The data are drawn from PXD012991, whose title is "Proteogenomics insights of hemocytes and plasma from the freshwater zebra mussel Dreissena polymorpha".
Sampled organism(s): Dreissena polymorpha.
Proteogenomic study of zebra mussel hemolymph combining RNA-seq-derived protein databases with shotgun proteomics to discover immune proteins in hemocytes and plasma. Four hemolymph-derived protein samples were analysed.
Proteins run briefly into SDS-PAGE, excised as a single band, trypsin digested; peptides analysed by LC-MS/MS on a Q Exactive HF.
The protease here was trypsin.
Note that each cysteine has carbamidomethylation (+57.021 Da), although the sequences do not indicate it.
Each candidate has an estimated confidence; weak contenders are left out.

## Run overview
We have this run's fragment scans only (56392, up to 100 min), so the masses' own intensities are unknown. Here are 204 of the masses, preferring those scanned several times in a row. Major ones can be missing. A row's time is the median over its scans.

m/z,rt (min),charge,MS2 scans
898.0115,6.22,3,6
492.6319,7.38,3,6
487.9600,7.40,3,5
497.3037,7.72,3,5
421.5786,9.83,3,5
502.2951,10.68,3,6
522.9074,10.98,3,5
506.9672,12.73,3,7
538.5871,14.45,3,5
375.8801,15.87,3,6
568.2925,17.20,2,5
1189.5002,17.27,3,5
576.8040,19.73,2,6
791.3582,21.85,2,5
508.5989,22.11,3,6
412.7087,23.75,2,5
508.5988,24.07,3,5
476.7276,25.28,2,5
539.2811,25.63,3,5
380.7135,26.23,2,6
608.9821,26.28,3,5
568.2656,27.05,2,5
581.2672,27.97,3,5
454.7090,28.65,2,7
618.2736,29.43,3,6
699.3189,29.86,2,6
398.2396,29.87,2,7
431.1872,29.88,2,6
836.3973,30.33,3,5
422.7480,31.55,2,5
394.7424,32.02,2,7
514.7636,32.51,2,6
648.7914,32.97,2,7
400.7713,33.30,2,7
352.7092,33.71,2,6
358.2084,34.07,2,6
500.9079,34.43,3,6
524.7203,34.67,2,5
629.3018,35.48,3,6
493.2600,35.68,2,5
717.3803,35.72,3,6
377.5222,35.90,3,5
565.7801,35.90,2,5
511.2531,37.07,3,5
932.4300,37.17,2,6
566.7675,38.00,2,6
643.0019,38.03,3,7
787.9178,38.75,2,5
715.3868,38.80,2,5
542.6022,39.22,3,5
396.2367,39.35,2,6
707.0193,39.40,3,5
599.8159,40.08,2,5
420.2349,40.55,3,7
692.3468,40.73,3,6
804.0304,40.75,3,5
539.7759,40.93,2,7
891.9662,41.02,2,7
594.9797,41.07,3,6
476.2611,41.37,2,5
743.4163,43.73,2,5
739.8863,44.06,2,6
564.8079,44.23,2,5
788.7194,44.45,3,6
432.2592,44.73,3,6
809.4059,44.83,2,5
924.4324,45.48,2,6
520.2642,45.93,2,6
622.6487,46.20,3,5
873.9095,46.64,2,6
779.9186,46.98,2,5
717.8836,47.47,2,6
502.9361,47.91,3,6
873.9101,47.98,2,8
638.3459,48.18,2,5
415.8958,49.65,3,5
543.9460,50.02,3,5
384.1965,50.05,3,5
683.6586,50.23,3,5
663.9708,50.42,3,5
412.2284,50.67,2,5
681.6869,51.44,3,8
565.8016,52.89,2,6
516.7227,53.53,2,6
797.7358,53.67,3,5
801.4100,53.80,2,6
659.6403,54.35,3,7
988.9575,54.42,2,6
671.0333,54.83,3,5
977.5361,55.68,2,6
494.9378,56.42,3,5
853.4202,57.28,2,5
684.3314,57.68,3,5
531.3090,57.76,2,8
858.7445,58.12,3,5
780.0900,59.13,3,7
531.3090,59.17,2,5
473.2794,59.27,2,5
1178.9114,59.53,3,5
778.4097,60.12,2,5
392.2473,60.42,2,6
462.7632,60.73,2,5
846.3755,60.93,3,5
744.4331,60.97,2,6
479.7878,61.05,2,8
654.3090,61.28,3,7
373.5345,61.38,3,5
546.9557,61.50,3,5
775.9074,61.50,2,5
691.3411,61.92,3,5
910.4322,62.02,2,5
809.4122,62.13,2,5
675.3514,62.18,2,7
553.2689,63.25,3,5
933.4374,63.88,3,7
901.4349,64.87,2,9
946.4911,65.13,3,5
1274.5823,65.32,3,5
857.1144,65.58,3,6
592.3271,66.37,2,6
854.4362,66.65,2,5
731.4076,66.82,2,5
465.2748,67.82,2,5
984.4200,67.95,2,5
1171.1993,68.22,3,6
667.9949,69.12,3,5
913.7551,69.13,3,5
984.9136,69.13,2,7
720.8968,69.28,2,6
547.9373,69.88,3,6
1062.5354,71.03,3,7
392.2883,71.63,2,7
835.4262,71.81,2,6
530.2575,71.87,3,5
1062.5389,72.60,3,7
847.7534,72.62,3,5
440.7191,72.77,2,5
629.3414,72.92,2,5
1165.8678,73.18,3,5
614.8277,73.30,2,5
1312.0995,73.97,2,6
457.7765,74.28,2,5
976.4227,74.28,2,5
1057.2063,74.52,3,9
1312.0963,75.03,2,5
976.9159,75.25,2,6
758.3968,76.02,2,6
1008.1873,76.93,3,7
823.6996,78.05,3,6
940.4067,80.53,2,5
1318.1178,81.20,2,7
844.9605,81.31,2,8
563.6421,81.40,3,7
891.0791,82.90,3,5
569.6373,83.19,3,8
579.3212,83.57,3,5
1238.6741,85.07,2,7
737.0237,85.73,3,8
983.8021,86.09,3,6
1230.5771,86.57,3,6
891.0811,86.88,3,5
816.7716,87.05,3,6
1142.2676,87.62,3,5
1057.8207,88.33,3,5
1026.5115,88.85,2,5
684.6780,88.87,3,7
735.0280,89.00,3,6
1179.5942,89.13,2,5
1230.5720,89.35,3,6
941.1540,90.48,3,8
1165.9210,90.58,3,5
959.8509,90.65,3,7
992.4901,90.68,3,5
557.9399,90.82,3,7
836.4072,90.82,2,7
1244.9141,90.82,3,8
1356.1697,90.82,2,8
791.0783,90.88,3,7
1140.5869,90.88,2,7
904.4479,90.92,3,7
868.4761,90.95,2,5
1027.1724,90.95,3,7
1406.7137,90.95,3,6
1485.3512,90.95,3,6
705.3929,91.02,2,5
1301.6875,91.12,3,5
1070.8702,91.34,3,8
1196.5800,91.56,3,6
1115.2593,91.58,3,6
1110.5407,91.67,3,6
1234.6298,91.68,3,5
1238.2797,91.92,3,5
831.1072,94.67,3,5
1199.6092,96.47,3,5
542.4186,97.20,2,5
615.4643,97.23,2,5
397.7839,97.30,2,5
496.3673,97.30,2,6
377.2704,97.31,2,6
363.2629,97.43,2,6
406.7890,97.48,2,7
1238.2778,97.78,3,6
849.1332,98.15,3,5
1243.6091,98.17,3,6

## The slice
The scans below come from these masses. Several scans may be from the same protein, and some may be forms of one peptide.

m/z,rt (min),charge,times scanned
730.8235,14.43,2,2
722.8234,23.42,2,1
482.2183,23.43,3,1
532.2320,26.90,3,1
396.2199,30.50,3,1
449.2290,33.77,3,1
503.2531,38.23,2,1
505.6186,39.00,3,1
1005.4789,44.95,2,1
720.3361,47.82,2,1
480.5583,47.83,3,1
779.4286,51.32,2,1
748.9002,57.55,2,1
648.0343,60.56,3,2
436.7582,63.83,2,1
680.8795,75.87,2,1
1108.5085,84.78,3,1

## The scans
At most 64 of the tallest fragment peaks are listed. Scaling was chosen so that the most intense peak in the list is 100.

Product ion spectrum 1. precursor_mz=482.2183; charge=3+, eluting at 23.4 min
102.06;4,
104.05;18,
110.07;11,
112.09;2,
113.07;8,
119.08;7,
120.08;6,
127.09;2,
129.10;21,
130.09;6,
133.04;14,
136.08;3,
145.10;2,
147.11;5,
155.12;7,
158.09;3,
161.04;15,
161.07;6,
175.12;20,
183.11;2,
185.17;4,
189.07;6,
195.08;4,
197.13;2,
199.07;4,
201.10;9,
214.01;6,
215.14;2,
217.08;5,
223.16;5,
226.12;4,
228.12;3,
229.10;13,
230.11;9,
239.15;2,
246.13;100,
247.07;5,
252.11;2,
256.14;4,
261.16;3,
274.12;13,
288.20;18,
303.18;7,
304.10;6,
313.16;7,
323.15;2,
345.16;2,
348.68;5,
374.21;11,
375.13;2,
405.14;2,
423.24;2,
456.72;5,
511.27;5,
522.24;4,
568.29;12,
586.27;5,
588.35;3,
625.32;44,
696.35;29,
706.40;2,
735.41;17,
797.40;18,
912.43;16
Candidate peptides:
1. CIAGMDTAGGHAQR 99%
Fragment ions:
m/z 175.12: y1
m/z 303.18: y2
m/z 374.21: y3
m/z 511.27: y4
m/z 256.14: y4^2
m/z 568.29: y5
m/z 625.32: y6
m/z 313.16: y6^2
m/z 696.35: y7
m/z 348.68: y7^2
m/z 797.40: y8
m/z 912.43: y9
m/z 456.72: y9^2
m/z 522.24: y10^2
m/z 586.27: y12^2
m/z 274.12: b2
m/z 345.16: b3
m/z 158.09: y1-NH3
m/z 133.04: a1
m/z 246.13: a2
m/z 161.07: int(GM-CO)
m/z 189.07: int(GM)
m/z 199.07: int(DT-H2O)
m/z 217.08: int(DT)
m/z 230.11: int(TAG)
m/z 247.07: int(MD)
m/z 252.11: int(GGH)
m/z 304.10: int(GMD)
m/z 323.15: int(AGGH)
m/z 375.13: int(AGMD)
m/z 405.14: int(GMDT)
m/z 104.05: imm(M)
m/z 110.07: imm(H)
m/z 112.09: imm(R-NH3)

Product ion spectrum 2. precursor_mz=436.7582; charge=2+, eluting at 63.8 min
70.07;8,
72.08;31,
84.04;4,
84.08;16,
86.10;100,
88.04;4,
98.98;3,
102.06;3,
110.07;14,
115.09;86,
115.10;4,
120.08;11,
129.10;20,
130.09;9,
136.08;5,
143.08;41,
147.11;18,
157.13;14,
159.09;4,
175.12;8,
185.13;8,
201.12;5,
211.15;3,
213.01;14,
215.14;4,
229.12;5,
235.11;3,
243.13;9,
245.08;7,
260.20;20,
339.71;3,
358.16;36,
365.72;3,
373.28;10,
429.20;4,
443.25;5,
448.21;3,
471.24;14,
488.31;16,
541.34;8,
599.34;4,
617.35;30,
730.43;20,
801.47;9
Candidate peptides:
1. AALEDLLK 99%
Fragment ions:
m/z 147.11: y1
m/z 260.20: y2
m/z 373.28: y3
m/z 488.31: y4
m/z 617.35: y5
m/z 730.43: y6
m/z 365.72: y6^2
m/z 801.47: y7
m/z 143.08: b2
m/z 129.10: y1-H2O
m/z 130.09: y1-NH3
m/z 599.34: y5-H2O
m/z 115.09: a2
m/z 157.13: int(AL-CO)
m/z 185.13: int(AL)
m/z 201.12: int(DL-CO)
m/z 215.14: int(LE-CO)
m/z 229.12: int(DL)
m/z 243.13: int(LE)
m/z 245.08: int(ED)
m/z 358.16: int(LED)
m/z 429.20: int(ALED)
m/z 471.24: int(LEDL)
m/z 84.04: imm(E-H2O)
m/z 84.08: imm(K-NH3)
m/z 86.10: imm(L/I)
m/z 88.04: imm(D)
m/z 102.06: imm(E)

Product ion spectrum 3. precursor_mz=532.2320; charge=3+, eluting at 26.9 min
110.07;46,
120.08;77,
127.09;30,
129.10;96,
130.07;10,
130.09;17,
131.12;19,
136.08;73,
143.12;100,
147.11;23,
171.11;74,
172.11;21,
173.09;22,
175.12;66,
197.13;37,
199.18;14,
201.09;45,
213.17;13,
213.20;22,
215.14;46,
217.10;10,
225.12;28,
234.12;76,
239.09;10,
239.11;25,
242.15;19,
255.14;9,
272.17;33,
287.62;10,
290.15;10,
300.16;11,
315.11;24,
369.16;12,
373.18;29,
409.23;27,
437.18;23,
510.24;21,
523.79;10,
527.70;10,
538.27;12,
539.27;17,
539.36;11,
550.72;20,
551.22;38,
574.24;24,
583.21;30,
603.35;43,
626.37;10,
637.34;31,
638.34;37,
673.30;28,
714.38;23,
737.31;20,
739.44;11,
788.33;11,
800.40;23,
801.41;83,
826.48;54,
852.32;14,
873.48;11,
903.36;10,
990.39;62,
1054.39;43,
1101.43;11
Candidate peptides:
1. VAELQSDDYHM[Oxidation]DR 99%
Fragment ions:
m/z 175.12: y1
m/z 290.15: y2
m/z 437.18: y3
m/z 574.24: y4
m/z 287.62: y4^2
m/z 737.31: y5
m/z 369.16: y5^2
m/z 852.32: y6
m/z 1054.39: y8
m/z 527.70: y8^2
m/z 171.11: b2
m/z 300.16: b3
m/z 373.18: y3-CH4SO
m/z 510.24: y4-CH4SO
m/z 673.30: y5-CH4SO
m/z 788.33: y6-CH4SO
m/z 903.36: y7-CH4SO
m/z 990.39: y8-CH4SO
m/z 583.21: y9-NH3^2
m/z 143.12: a2
m/z 110.07: imm(H)
m/z 136.08: imm(Y)

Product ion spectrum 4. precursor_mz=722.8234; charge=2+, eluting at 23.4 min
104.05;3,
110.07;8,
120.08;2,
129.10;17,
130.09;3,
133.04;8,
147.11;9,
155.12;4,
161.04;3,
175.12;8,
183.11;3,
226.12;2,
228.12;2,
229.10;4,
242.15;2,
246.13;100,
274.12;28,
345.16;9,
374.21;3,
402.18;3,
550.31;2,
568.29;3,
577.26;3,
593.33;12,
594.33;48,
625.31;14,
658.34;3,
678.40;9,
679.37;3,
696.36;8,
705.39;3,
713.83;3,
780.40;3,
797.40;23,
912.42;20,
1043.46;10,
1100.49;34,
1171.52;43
Same neutral mass as scan 1, at another charge and at about the same time. Shared peaks include that scan's b3, y1, y3, y5, y6, y7, y8 and y9.
Candidate peptides:
1. CIAGMDTAGGHAQR 99%
Fragment ions:
m/z 175.12: y1
m/z 374.21: y3
m/z 568.29: y5
m/z 625.31: y6
m/z 696.36: y7
m/z 797.40: y8
m/z 912.42: y9
m/z 1043.46: y10
m/z 1100.49: y11
m/z 1171.52: y12
m/z 274.12: b2
m/z 345.16: b3
m/z 402.18: b4
m/z 577.26: y12-H2O^2
m/z 133.04: a1
m/z 246.13: a2
m/z 242.15: int(IAG)
m/z 104.05: imm(M)
m/z 110.07: imm(H)

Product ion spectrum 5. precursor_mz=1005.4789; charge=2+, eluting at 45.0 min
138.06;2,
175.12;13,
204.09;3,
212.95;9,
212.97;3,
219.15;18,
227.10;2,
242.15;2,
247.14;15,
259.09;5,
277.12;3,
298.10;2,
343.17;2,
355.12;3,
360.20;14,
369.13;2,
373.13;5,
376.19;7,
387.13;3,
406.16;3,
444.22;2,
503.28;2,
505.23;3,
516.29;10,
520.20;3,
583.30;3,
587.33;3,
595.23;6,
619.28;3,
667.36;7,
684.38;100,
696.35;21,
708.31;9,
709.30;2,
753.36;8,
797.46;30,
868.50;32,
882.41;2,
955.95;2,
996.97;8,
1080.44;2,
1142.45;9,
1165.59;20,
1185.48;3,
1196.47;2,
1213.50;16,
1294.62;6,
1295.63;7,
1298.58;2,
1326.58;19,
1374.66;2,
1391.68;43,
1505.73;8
Candidate peptides:
1. VFEENPECHALPAGVGQR 99%
Fragment ions:
m/z 175.12: y1
m/z 360.20: y3
m/z 516.29: y5
m/z 587.33: y6
m/z 684.38: y7
m/z 797.46: y8
m/z 868.50: y9
m/z 503.28: y10^2
m/z 1165.59: y11
m/z 583.30: y11^2
m/z 1294.62: y12
m/z 1391.68: y13
m/z 696.35: y13^2
m/z 1505.73: y14
m/z 753.36: y14^2
m/z 882.41: y16^2
m/z 955.95: y17^2
m/z 247.14: b2
m/z 376.19: b3
m/z 505.23: b4
m/z 619.28: b5
m/z 1142.45: b9
m/z 1213.50: b10
m/z 1326.58: b11
m/z 343.17: y3-NH3
m/z 667.36: y7-NH3
m/z 1374.66: y13-NH3
m/z 1196.47: b10-NH3
m/z 219.15: a2
m/z 1298.58: a11
m/z 996.97: precursor-NH3^2
m/z 227.10: int(PE)
m/z 259.09: int(EE)
m/z 277.12: int(FE)
m/z 298.10: int(CH)
m/z 355.12: int(EEN-H2O)
m/z 369.13: int(CHA)
m/z 373.13: int(EEN)
m/z 387.13: int(PEC)
m/z 406.16: int(FEE)
m/z 520.20: int(FEEN)
m/z 595.23: int(PECHA)
m/z 708.31: int(PECHAL)
m/z 1295.63: y12 isotope

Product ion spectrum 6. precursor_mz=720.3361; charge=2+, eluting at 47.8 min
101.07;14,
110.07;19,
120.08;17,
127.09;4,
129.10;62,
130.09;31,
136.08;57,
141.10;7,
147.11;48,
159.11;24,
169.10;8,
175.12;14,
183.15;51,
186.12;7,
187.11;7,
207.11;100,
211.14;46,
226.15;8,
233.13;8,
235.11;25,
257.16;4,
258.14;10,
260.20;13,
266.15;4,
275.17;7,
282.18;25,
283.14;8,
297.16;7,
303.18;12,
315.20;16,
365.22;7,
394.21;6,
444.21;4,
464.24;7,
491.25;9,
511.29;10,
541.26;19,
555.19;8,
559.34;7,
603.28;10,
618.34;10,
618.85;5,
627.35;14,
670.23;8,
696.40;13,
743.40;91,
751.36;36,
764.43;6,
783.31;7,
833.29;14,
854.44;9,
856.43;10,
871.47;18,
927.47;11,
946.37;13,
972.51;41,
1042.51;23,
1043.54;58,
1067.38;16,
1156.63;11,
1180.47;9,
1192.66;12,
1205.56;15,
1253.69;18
Candidate peptides:
1. SFYDACHADIIK 99%
Fragment ions:
m/z 147.11: y1
m/z 260.20: y2
m/z 559.34: y5
m/z 696.40: y6
m/z 856.43: y7
m/z 927.47: y8
m/z 464.24: y8^2
m/z 1042.51: y9
m/z 1205.56: y10
m/z 603.28: y10^2
m/z 235.11: b2
m/z 1067.38: b9
m/z 1180.47: b10
m/z 129.10: y1-H2O
m/z 130.09: y1-NH3
m/z 207.11: a2
m/z 110.07: imm(H)
m/z 120.08: imm(F)
m/z 136.08: imm(Y)
Apparently also in the isolation window: SVPLATQPLTEQR, 2+, precursor 720.40. Ions: y1 175.12, b2 187.11, y2 303.18, y6 743.40, y7 871.47, y8 972.51, y9 1043.54, y10 1156.63

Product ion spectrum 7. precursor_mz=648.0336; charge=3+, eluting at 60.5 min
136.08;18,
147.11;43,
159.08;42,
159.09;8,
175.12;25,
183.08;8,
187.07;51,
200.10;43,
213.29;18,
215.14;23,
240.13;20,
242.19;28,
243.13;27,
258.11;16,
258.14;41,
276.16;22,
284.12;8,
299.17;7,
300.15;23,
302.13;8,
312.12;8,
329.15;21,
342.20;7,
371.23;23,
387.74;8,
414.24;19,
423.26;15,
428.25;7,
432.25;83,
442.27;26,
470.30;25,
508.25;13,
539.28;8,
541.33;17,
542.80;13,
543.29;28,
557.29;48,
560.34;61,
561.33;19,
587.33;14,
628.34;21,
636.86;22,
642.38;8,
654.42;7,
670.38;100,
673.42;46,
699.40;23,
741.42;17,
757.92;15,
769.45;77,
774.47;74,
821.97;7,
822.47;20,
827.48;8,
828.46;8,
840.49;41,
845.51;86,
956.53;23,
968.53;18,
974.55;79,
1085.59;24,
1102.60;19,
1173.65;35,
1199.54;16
Candidate peptides:
1. DALKEIVAQEATLKGVEK 99%
Fragment ions:
m/z 147.11: y1
m/z 276.16: y2
m/z 432.25: y4
m/z 560.34: y5
m/z 673.42: y6
m/z 774.47: y7
m/z 387.74: y7^2
m/z 845.51: y8
m/z 423.26: y8^2
m/z 974.55: y9
m/z 1102.60: y10
m/z 1173.65: y11
m/z 587.33: y11^2
m/z 636.86: y12^2
m/z 757.92: y14^2
m/z 821.97: y15^2
m/z 187.07: b2
m/z 300.15: b3
m/z 428.25: b4
m/z 557.29: b5
m/z 670.38: b6
m/z 769.45: b7
m/z 840.49: b8
m/z 968.53: b9
m/z 258.14: y2-H2O
m/z 414.24: y4-H2O
m/z 956.53: y9-H2O
m/z 1085.59: y10-NH3
m/z 542.80: y10-H2O^2
m/z 543.29: y10-NH3^2
m/z 628.34: y12-NH3^2
m/z 539.28: b5-H2O
m/z 822.47: b8-H2O
m/z 159.08: a2
m/z 200.10: int(AQ)
m/z 215.14: int(TL)
m/z 242.19: int(LK)
m/z 243.13: int(EI)
m/z 258.11: int(QE)
m/z 284.12: int(EAT-H2O)
m/z 299.17: int(VAQ)
m/z 302.13: int(EAT)
m/z 329.15: int(AQE)
m/z 342.20: int(EIV)
m/z 371.23: int(LKE)

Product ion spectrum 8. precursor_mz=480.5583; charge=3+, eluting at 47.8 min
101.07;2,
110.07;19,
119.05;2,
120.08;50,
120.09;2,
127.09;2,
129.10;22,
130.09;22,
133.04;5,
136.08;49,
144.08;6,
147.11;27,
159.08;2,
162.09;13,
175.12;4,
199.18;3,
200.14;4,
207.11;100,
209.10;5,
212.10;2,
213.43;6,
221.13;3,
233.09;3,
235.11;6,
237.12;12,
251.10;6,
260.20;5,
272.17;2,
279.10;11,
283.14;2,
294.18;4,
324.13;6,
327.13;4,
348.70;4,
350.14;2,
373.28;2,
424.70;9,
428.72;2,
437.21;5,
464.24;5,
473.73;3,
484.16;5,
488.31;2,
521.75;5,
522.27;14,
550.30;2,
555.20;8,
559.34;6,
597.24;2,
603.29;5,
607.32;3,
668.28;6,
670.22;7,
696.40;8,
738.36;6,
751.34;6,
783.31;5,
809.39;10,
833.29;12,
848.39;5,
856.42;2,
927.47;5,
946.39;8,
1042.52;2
The same neutral mass as scan 6, at another charge and at about the same time. The peaks in common include scan 6's b2, y1, y2, y5, y6, y8, y8^2 and y10^2.
Candidate peptides:
1. SFYDACHADIIK 99%
Fragment ions:
m/z 147.11: y1
m/z 260.20: y2
m/z 373.28: y3
m/z 488.31: y4
m/z 559.34: y5
m/z 696.40: y6
m/z 348.70: y6^2
m/z 428.72: y7^2
m/z 927.47: y8
m/z 464.24: y8^2
m/z 521.75: y9^2
m/z 603.29: y10^2
m/z 235.11: b2
m/z 129.10: y1-H2O
m/z 130.09: y1-NH3
m/z 207.11: a2
m/z 209.10: int(HA)
m/z 251.10: int(YD-CO)
m/z 279.10: int(YD)
m/z 324.13: int(HAD)
m/z 350.14: int(YDA)
m/z 437.21: int(HADI)
m/z 484.16: int(DACH)
m/z 110.07: imm(H)
m/z 120.08: imm(F)
m/z 133.04: imm(C(cam))
m/z 136.08: imm(Y)

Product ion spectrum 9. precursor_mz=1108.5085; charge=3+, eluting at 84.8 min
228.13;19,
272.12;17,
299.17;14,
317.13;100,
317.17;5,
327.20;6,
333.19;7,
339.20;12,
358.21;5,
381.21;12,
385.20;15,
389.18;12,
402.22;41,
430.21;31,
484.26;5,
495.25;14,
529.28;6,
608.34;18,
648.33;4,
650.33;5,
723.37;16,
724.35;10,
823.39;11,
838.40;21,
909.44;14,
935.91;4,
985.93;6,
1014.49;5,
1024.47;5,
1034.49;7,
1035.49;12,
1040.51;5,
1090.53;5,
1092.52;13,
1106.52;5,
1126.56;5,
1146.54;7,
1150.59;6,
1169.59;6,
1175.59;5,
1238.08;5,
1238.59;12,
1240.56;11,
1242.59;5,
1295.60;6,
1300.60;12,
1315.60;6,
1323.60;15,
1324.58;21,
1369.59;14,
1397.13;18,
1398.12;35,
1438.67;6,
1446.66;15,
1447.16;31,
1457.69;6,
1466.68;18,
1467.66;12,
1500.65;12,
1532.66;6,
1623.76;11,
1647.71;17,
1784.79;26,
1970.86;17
Candidate peptides:
1. MANIVFGDYQLVWHFMENCKDDINSFK with an M+2 precursor 98%
Fragment ions:
m/z 381.21: y3
m/z 495.25: y4
m/z 608.34: y5
m/z 723.37: y6
m/z 838.40: y7
m/z 1240.56: y10
m/z 1369.59: y11
m/z 1500.65: y12
m/z 1647.71: y13
m/z 1784.79: y14
m/z 1970.86: y15
m/z 985.93: y15^2
m/z 1323.60: y21^2
m/z 1397.13: y22^2
m/z 1446.66: y23^2
m/z 317.13: b3
m/z 430.21: b4
m/z 529.28: b5
m/z 1242.59: b20^2
m/z 402.22: a4
m/z 228.13: int(NI)
m/z 299.17: int(ANI)
m/z 327.20: int(NIV)
m/z 1447.16: y23^2 isotope

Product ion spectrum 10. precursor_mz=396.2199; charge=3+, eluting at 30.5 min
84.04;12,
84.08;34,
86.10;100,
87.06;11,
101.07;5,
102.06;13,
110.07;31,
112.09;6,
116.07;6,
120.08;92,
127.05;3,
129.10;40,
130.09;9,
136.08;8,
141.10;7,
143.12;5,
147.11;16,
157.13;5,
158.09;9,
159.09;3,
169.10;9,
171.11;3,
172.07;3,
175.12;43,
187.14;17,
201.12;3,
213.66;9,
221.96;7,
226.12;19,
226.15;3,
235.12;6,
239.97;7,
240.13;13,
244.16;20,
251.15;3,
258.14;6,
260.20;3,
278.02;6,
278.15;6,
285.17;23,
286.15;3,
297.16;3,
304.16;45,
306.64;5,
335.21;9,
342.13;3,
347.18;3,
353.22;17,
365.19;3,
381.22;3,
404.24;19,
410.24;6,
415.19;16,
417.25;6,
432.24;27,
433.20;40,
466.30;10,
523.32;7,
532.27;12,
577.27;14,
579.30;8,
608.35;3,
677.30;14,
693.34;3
Candidate peptides:
1. RQFFNIHPK 95%
Fragment ions:
m/z 147.11: y1
m/z 244.16: y2
m/z 381.22: y3
m/z 608.35: y5
m/z 285.17: b2
m/z 432.24: b3
m/z 579.30: b4
m/z 693.34: b5
m/z 129.10: y1-H2O
m/z 130.09: y1-NH3
m/z 226.15: y2-H2O
m/z 404.24: a3
m/z 365.19: int(NIH)
m/z 84.04: imm(Q-NH3)
m/z 84.08: imm(K-NH3)
m/z 86.10: imm(L/I)
m/z 87.06: imm(N)
m/z 101.07: imm(Q)
m/z 110.07: imm(H)
m/z 112.09: imm(R-NH3)
m/z 120.08: imm(F)

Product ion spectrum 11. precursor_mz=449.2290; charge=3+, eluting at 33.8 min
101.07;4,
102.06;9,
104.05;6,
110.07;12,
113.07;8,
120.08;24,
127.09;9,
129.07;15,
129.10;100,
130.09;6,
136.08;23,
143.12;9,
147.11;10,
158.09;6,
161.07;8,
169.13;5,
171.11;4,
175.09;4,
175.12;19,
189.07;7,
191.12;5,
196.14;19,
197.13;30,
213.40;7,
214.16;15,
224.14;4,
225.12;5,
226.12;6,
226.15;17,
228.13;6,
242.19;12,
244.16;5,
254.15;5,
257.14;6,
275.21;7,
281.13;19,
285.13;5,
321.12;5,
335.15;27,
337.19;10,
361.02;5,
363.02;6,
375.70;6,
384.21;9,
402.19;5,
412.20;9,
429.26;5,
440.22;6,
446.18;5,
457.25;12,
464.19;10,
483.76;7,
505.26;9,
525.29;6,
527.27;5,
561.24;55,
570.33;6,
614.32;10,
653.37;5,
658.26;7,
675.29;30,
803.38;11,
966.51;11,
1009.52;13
Candidate peptides:
1. QIGMLKNPECR 99%
Fragment ions:
m/z 175.12: y1
m/z 335.15: y2
m/z 464.19: y3
m/z 561.24: y4
m/z 281.13: y4^2
m/z 675.29: y5
m/z 803.38: y6
m/z 402.19: y6^2
m/z 158.09: y1-NH3
m/z 446.18: y3-H2O
m/z 658.26: y5-NH3
m/z 224.14: b2-H2O
m/z 225.12: b2-NH3
m/z 525.29: b5-H2O
m/z 384.21: b7-H2O^2
m/z 101.07: a1
m/z 214.16: a2
m/z 102.06: imm(E)
m/z 104.05: imm(M)

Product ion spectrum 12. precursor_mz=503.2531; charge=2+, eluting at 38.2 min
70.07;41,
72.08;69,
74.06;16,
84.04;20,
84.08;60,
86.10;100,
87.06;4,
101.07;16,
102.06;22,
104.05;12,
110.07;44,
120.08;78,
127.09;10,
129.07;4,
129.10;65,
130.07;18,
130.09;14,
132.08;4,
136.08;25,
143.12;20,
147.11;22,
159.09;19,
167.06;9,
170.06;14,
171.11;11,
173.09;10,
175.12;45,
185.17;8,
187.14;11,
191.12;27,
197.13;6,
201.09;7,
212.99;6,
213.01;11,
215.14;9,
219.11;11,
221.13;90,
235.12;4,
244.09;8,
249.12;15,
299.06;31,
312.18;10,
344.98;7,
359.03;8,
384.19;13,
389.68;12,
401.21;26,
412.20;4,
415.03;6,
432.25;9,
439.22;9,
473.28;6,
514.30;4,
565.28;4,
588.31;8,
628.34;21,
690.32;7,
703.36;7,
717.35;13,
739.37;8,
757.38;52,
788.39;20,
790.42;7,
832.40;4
Candidate peptides:
1. TFENLPER 99%
Fragment ions:
m/z 175.12: y1
m/z 401.21: y3
m/z 514.30: y4
m/z 628.34: y5
m/z 757.38: y6
m/z 249.12: b2
m/z 384.19: y3-NH3
m/z 739.37: y6-H2O
m/z 74.06: a1
m/z 221.13: a2
m/z 70.07: imm(P)
m/z 84.04: imm(E-H2O)
m/z 86.10: imm(L/I)
m/z 87.06: imm(N)
m/z 102.06: imm(E)
m/z 120.08: imm(F)

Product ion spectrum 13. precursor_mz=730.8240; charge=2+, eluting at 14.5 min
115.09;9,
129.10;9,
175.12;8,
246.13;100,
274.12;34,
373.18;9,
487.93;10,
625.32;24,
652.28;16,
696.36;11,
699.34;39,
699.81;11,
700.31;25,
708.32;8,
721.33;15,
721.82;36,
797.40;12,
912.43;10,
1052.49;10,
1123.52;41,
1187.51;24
Against scan 1, the neutral mass is about 16.00 Da heavier. Shared peaks include that scan's b2, y1, y6, y7, y8 and y9.
Candidate peptides:
1. CIAGM[Oxidation]DTAGGHAQR 90%
Fragment ions:
m/z 175.12: y1
m/z 625.32: y6
m/z 696.36: y7
m/z 797.40: y8
m/z 912.43: y9
m/z 1187.51: y12
m/z 274.12: b2
m/z 1052.49: y11-CH4SO
m/z 246.13: a2
m/z 721.82: precursor-H2O^2

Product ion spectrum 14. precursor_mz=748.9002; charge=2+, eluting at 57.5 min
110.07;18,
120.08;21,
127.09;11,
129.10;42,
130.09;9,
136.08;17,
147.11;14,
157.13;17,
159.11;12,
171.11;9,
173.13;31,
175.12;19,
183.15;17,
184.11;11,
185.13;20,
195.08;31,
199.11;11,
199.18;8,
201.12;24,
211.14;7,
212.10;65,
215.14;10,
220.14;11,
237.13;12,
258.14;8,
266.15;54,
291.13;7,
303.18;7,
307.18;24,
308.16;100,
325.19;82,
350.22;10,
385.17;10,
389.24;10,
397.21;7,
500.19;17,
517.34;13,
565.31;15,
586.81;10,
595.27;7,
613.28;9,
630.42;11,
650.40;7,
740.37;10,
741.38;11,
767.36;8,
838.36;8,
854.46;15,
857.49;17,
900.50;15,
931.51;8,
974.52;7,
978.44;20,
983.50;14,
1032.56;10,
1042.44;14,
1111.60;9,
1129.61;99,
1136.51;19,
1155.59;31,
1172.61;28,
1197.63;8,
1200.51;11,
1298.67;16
Candidate peptides: unknown

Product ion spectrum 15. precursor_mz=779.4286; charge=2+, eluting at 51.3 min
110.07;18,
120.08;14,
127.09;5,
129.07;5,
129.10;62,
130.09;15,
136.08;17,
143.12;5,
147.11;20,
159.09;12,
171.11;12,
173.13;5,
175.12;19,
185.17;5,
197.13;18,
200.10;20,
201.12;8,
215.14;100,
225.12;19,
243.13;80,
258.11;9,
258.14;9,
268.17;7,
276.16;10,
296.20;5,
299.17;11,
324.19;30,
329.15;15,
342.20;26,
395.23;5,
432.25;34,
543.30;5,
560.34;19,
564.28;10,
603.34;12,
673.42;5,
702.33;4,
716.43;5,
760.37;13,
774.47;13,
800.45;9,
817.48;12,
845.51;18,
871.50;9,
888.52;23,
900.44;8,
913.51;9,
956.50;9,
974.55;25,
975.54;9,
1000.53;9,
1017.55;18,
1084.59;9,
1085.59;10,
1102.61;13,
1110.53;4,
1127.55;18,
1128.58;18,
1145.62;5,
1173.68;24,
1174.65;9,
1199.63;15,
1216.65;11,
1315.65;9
Relative to scan 7, the neutral mass is about 384.24 Da lighter. Shared peaks include scan 7's y1, y2 and y4.
Candidate peptides:
1. EIVAQEATLK[Carbamyl]GVEK 70%
Fragment ions:
m/z 147.11: y1
m/z 276.16: y2
m/z 432.25: y4
m/z 603.34: y5
m/z 716.43: y6
m/z 817.48: y7
m/z 888.52: y8
m/z 1017.55: y9
m/z 1145.62: y10
m/z 1216.65: y11
m/z 243.13: b2
m/z 342.20: b3
m/z 129.10: y1-H2O
m/z 130.09: y1-NH3
m/z 258.14: y2-H2O
m/z 800.45: y7-NH3
m/z 871.50: y8-NH3
m/z 1000.53: y9-NH3
m/z 1128.58: y10-NH3
m/z 1199.63: y11-NH3
m/z 225.12: b2-H2O
m/z 324.19: b3-H2O
m/z 395.23: b4-H2O
m/z 215.14: a2
m/z 143.12: int(VA-CO)
m/z 171.11: int(VA)
m/z 200.10: int(AQ)
m/z 258.11: int(QE)
m/z 299.17: int(VAQ)
m/z 329.15: int(AQE)

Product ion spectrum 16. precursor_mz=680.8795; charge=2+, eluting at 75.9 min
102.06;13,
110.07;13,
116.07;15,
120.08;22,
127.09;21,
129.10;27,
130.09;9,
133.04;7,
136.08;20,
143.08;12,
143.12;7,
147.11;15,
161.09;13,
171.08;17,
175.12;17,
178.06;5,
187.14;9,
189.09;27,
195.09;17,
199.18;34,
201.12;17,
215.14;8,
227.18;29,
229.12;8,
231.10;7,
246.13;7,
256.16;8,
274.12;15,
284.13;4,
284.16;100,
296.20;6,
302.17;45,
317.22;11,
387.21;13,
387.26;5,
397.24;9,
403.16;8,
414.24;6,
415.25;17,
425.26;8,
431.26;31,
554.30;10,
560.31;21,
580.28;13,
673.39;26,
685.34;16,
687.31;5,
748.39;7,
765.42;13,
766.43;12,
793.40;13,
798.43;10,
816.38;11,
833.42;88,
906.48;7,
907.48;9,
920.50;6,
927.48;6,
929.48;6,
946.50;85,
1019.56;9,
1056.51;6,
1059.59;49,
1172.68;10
Candidate peptides:
1. STILLCLENGLK 99%
Fragment ions:
m/z 147.11: y1
m/z 317.22: y3
m/z 431.26: y4
m/z 560.31: y5
m/z 673.39: y6
m/z 833.42: y7
m/z 946.50: y8
m/z 1059.59: y9
m/z 1172.68: y10
m/z 189.09: b2
m/z 302.17: b3
m/z 415.25: b4
m/z 129.10: y1-H2O
m/z 130.09: y1-NH3
m/z 414.24: y4-NH3
m/z 816.38: y7-NH3
m/z 929.48: y8-NH3
m/z 171.08: b2-H2O
m/z 284.16: b3-H2O
m/z 397.24: b4-H2O
m/z 161.09: a2
m/z 387.26: a4
m/z 187.14: int(TI-CO)
m/z 199.18: int(IL-CO)
m/z 215.14: int(TI)
m/z 227.18: int(IL)
m/z 246.13: int(LC-CO)
m/z 274.12: int(LC)
m/z 387.21: int(LLC)
m/z 403.16: int(CLE)
m/z 102.06: imm(E)
m/z 133.04: imm(C(cam))

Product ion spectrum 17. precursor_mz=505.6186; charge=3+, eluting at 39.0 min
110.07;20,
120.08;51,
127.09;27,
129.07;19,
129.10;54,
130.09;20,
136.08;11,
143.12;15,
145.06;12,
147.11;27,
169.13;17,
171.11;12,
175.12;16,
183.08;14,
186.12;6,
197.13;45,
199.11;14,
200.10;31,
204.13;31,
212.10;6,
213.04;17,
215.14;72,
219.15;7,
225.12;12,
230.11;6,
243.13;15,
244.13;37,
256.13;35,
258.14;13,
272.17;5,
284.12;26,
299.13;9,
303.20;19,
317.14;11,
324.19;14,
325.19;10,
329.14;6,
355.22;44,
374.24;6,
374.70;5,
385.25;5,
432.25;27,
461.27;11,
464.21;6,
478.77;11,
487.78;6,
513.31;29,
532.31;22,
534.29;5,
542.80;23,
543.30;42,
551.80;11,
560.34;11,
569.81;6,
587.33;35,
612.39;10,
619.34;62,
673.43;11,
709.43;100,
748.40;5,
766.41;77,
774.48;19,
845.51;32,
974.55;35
Relative to scan 7, this peptide measures about 427.24 Da lighter. Shared peaks include that scan's y1, y4, y5, y6, y7, y8, y9 and y11^2. Shifted by that mass: scan 7's b6 to 243.13 (b2 here).
Candidate peptides:
1. EIVAQEATLKGVEK 99%
Fragment ions:
m/z 147.11: y1
m/z 432.25: y4
m/z 560.34: y5
m/z 673.43: y6
m/z 774.48: y7
m/z 845.51: y8
m/z 974.55: y9
m/z 487.78: y9^2
m/z 551.80: y10^2
m/z 587.33: y11^2
m/z 243.13: b2
m/z 129.10: y1-H2O
m/z 130.09: y1-NH3
m/z 258.14: y2-H2O
m/z 478.77: y9-H2O^2
m/z 542.80: y10-H2O^2
m/z 543.30: y10-NH3^2
m/z 225.12: b2-H2O
m/z 324.19: b3-H2O
m/z 215.14: a2
m/z 329.14: int(AQE)

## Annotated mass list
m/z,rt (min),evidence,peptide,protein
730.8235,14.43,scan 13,CIAGM[Oxidation]DTAGGHAQR,Golgi apparatus protein 1 (A0A9D4E750)
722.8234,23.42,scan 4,CIAGMDTAGGHAQR,Golgi apparatus protein 1 (A0A9D4E750)
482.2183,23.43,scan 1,CIAGMDTAGGHAQR,Golgi apparatus protein 1 (A0A9D4E750)
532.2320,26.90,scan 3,VAELQSDDYHM[Oxidation]DR,Golgi apparatus protein 1 (A0A9D4E750)
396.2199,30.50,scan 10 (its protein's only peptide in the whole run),RQFFNIHPK,PH domain-containing protein (A0A9D4L416) (rests on one peptide)
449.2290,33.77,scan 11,QIGMLKNPECR,Golgi apparatus protein 1 (A0A9D4E750)
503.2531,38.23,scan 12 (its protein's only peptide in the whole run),TFENLPER,Uncharacterized protein (A0A9D3YJI1) (rests on one peptide)
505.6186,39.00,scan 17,EIVAQEATLKGVEK,Thymosin beta (A0A9D4KH13)
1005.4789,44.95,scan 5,VFEENPECHALPAGVGQR,Golgi apparatus protein 1 (A0A9D4E750)
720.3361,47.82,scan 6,SFYDACHADIIK,Golgi apparatus protein 1 (A0A9D4E750)
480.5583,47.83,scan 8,SFYDACHADIIK,Golgi apparatus protein 1 (A0A9D4E750)
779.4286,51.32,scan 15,EIVAQEATLK[Carbamyl]GVEK (uncertain),"Thymosin beta (A0A9D4KH13), if the peptide is right"
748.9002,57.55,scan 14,unassigned,-
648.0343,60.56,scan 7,DALKEIVAQEATLKGVEK,Thymosin beta (A0A9D4KH13)
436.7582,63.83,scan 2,AALEDLLK,Golgi apparatus protein 1 (A0A9D4E750)
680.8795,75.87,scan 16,STILLCLENGLK,Golgi apparatus protein 1 (A0A9D4E750)
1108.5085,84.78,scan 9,MANIVFGDYQLVWHFMENCKDDINSFK with an M+2 precursor,Golgi apparatus protein 1 (A0A9D4E750)

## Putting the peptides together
- Scans 1, 2, 3, 4, 5, 6, 8, 9, 11, 13 and 16: 8 peptides of Golgi apparatus protein 1 (DPMN_176565, A0A9D4E750). These scans cover residues 35-52, 75-101, 125-135, 141-153, 214-225, 228-253 and 344-351 of its 1083 residues.
- Scans 7 and 17: 2 peptides of Thymosin beta (DPMN_113171, A0A9D4KH13). These scans cover residues 134-151 of its 182 residues. Scan 15 may belong here too.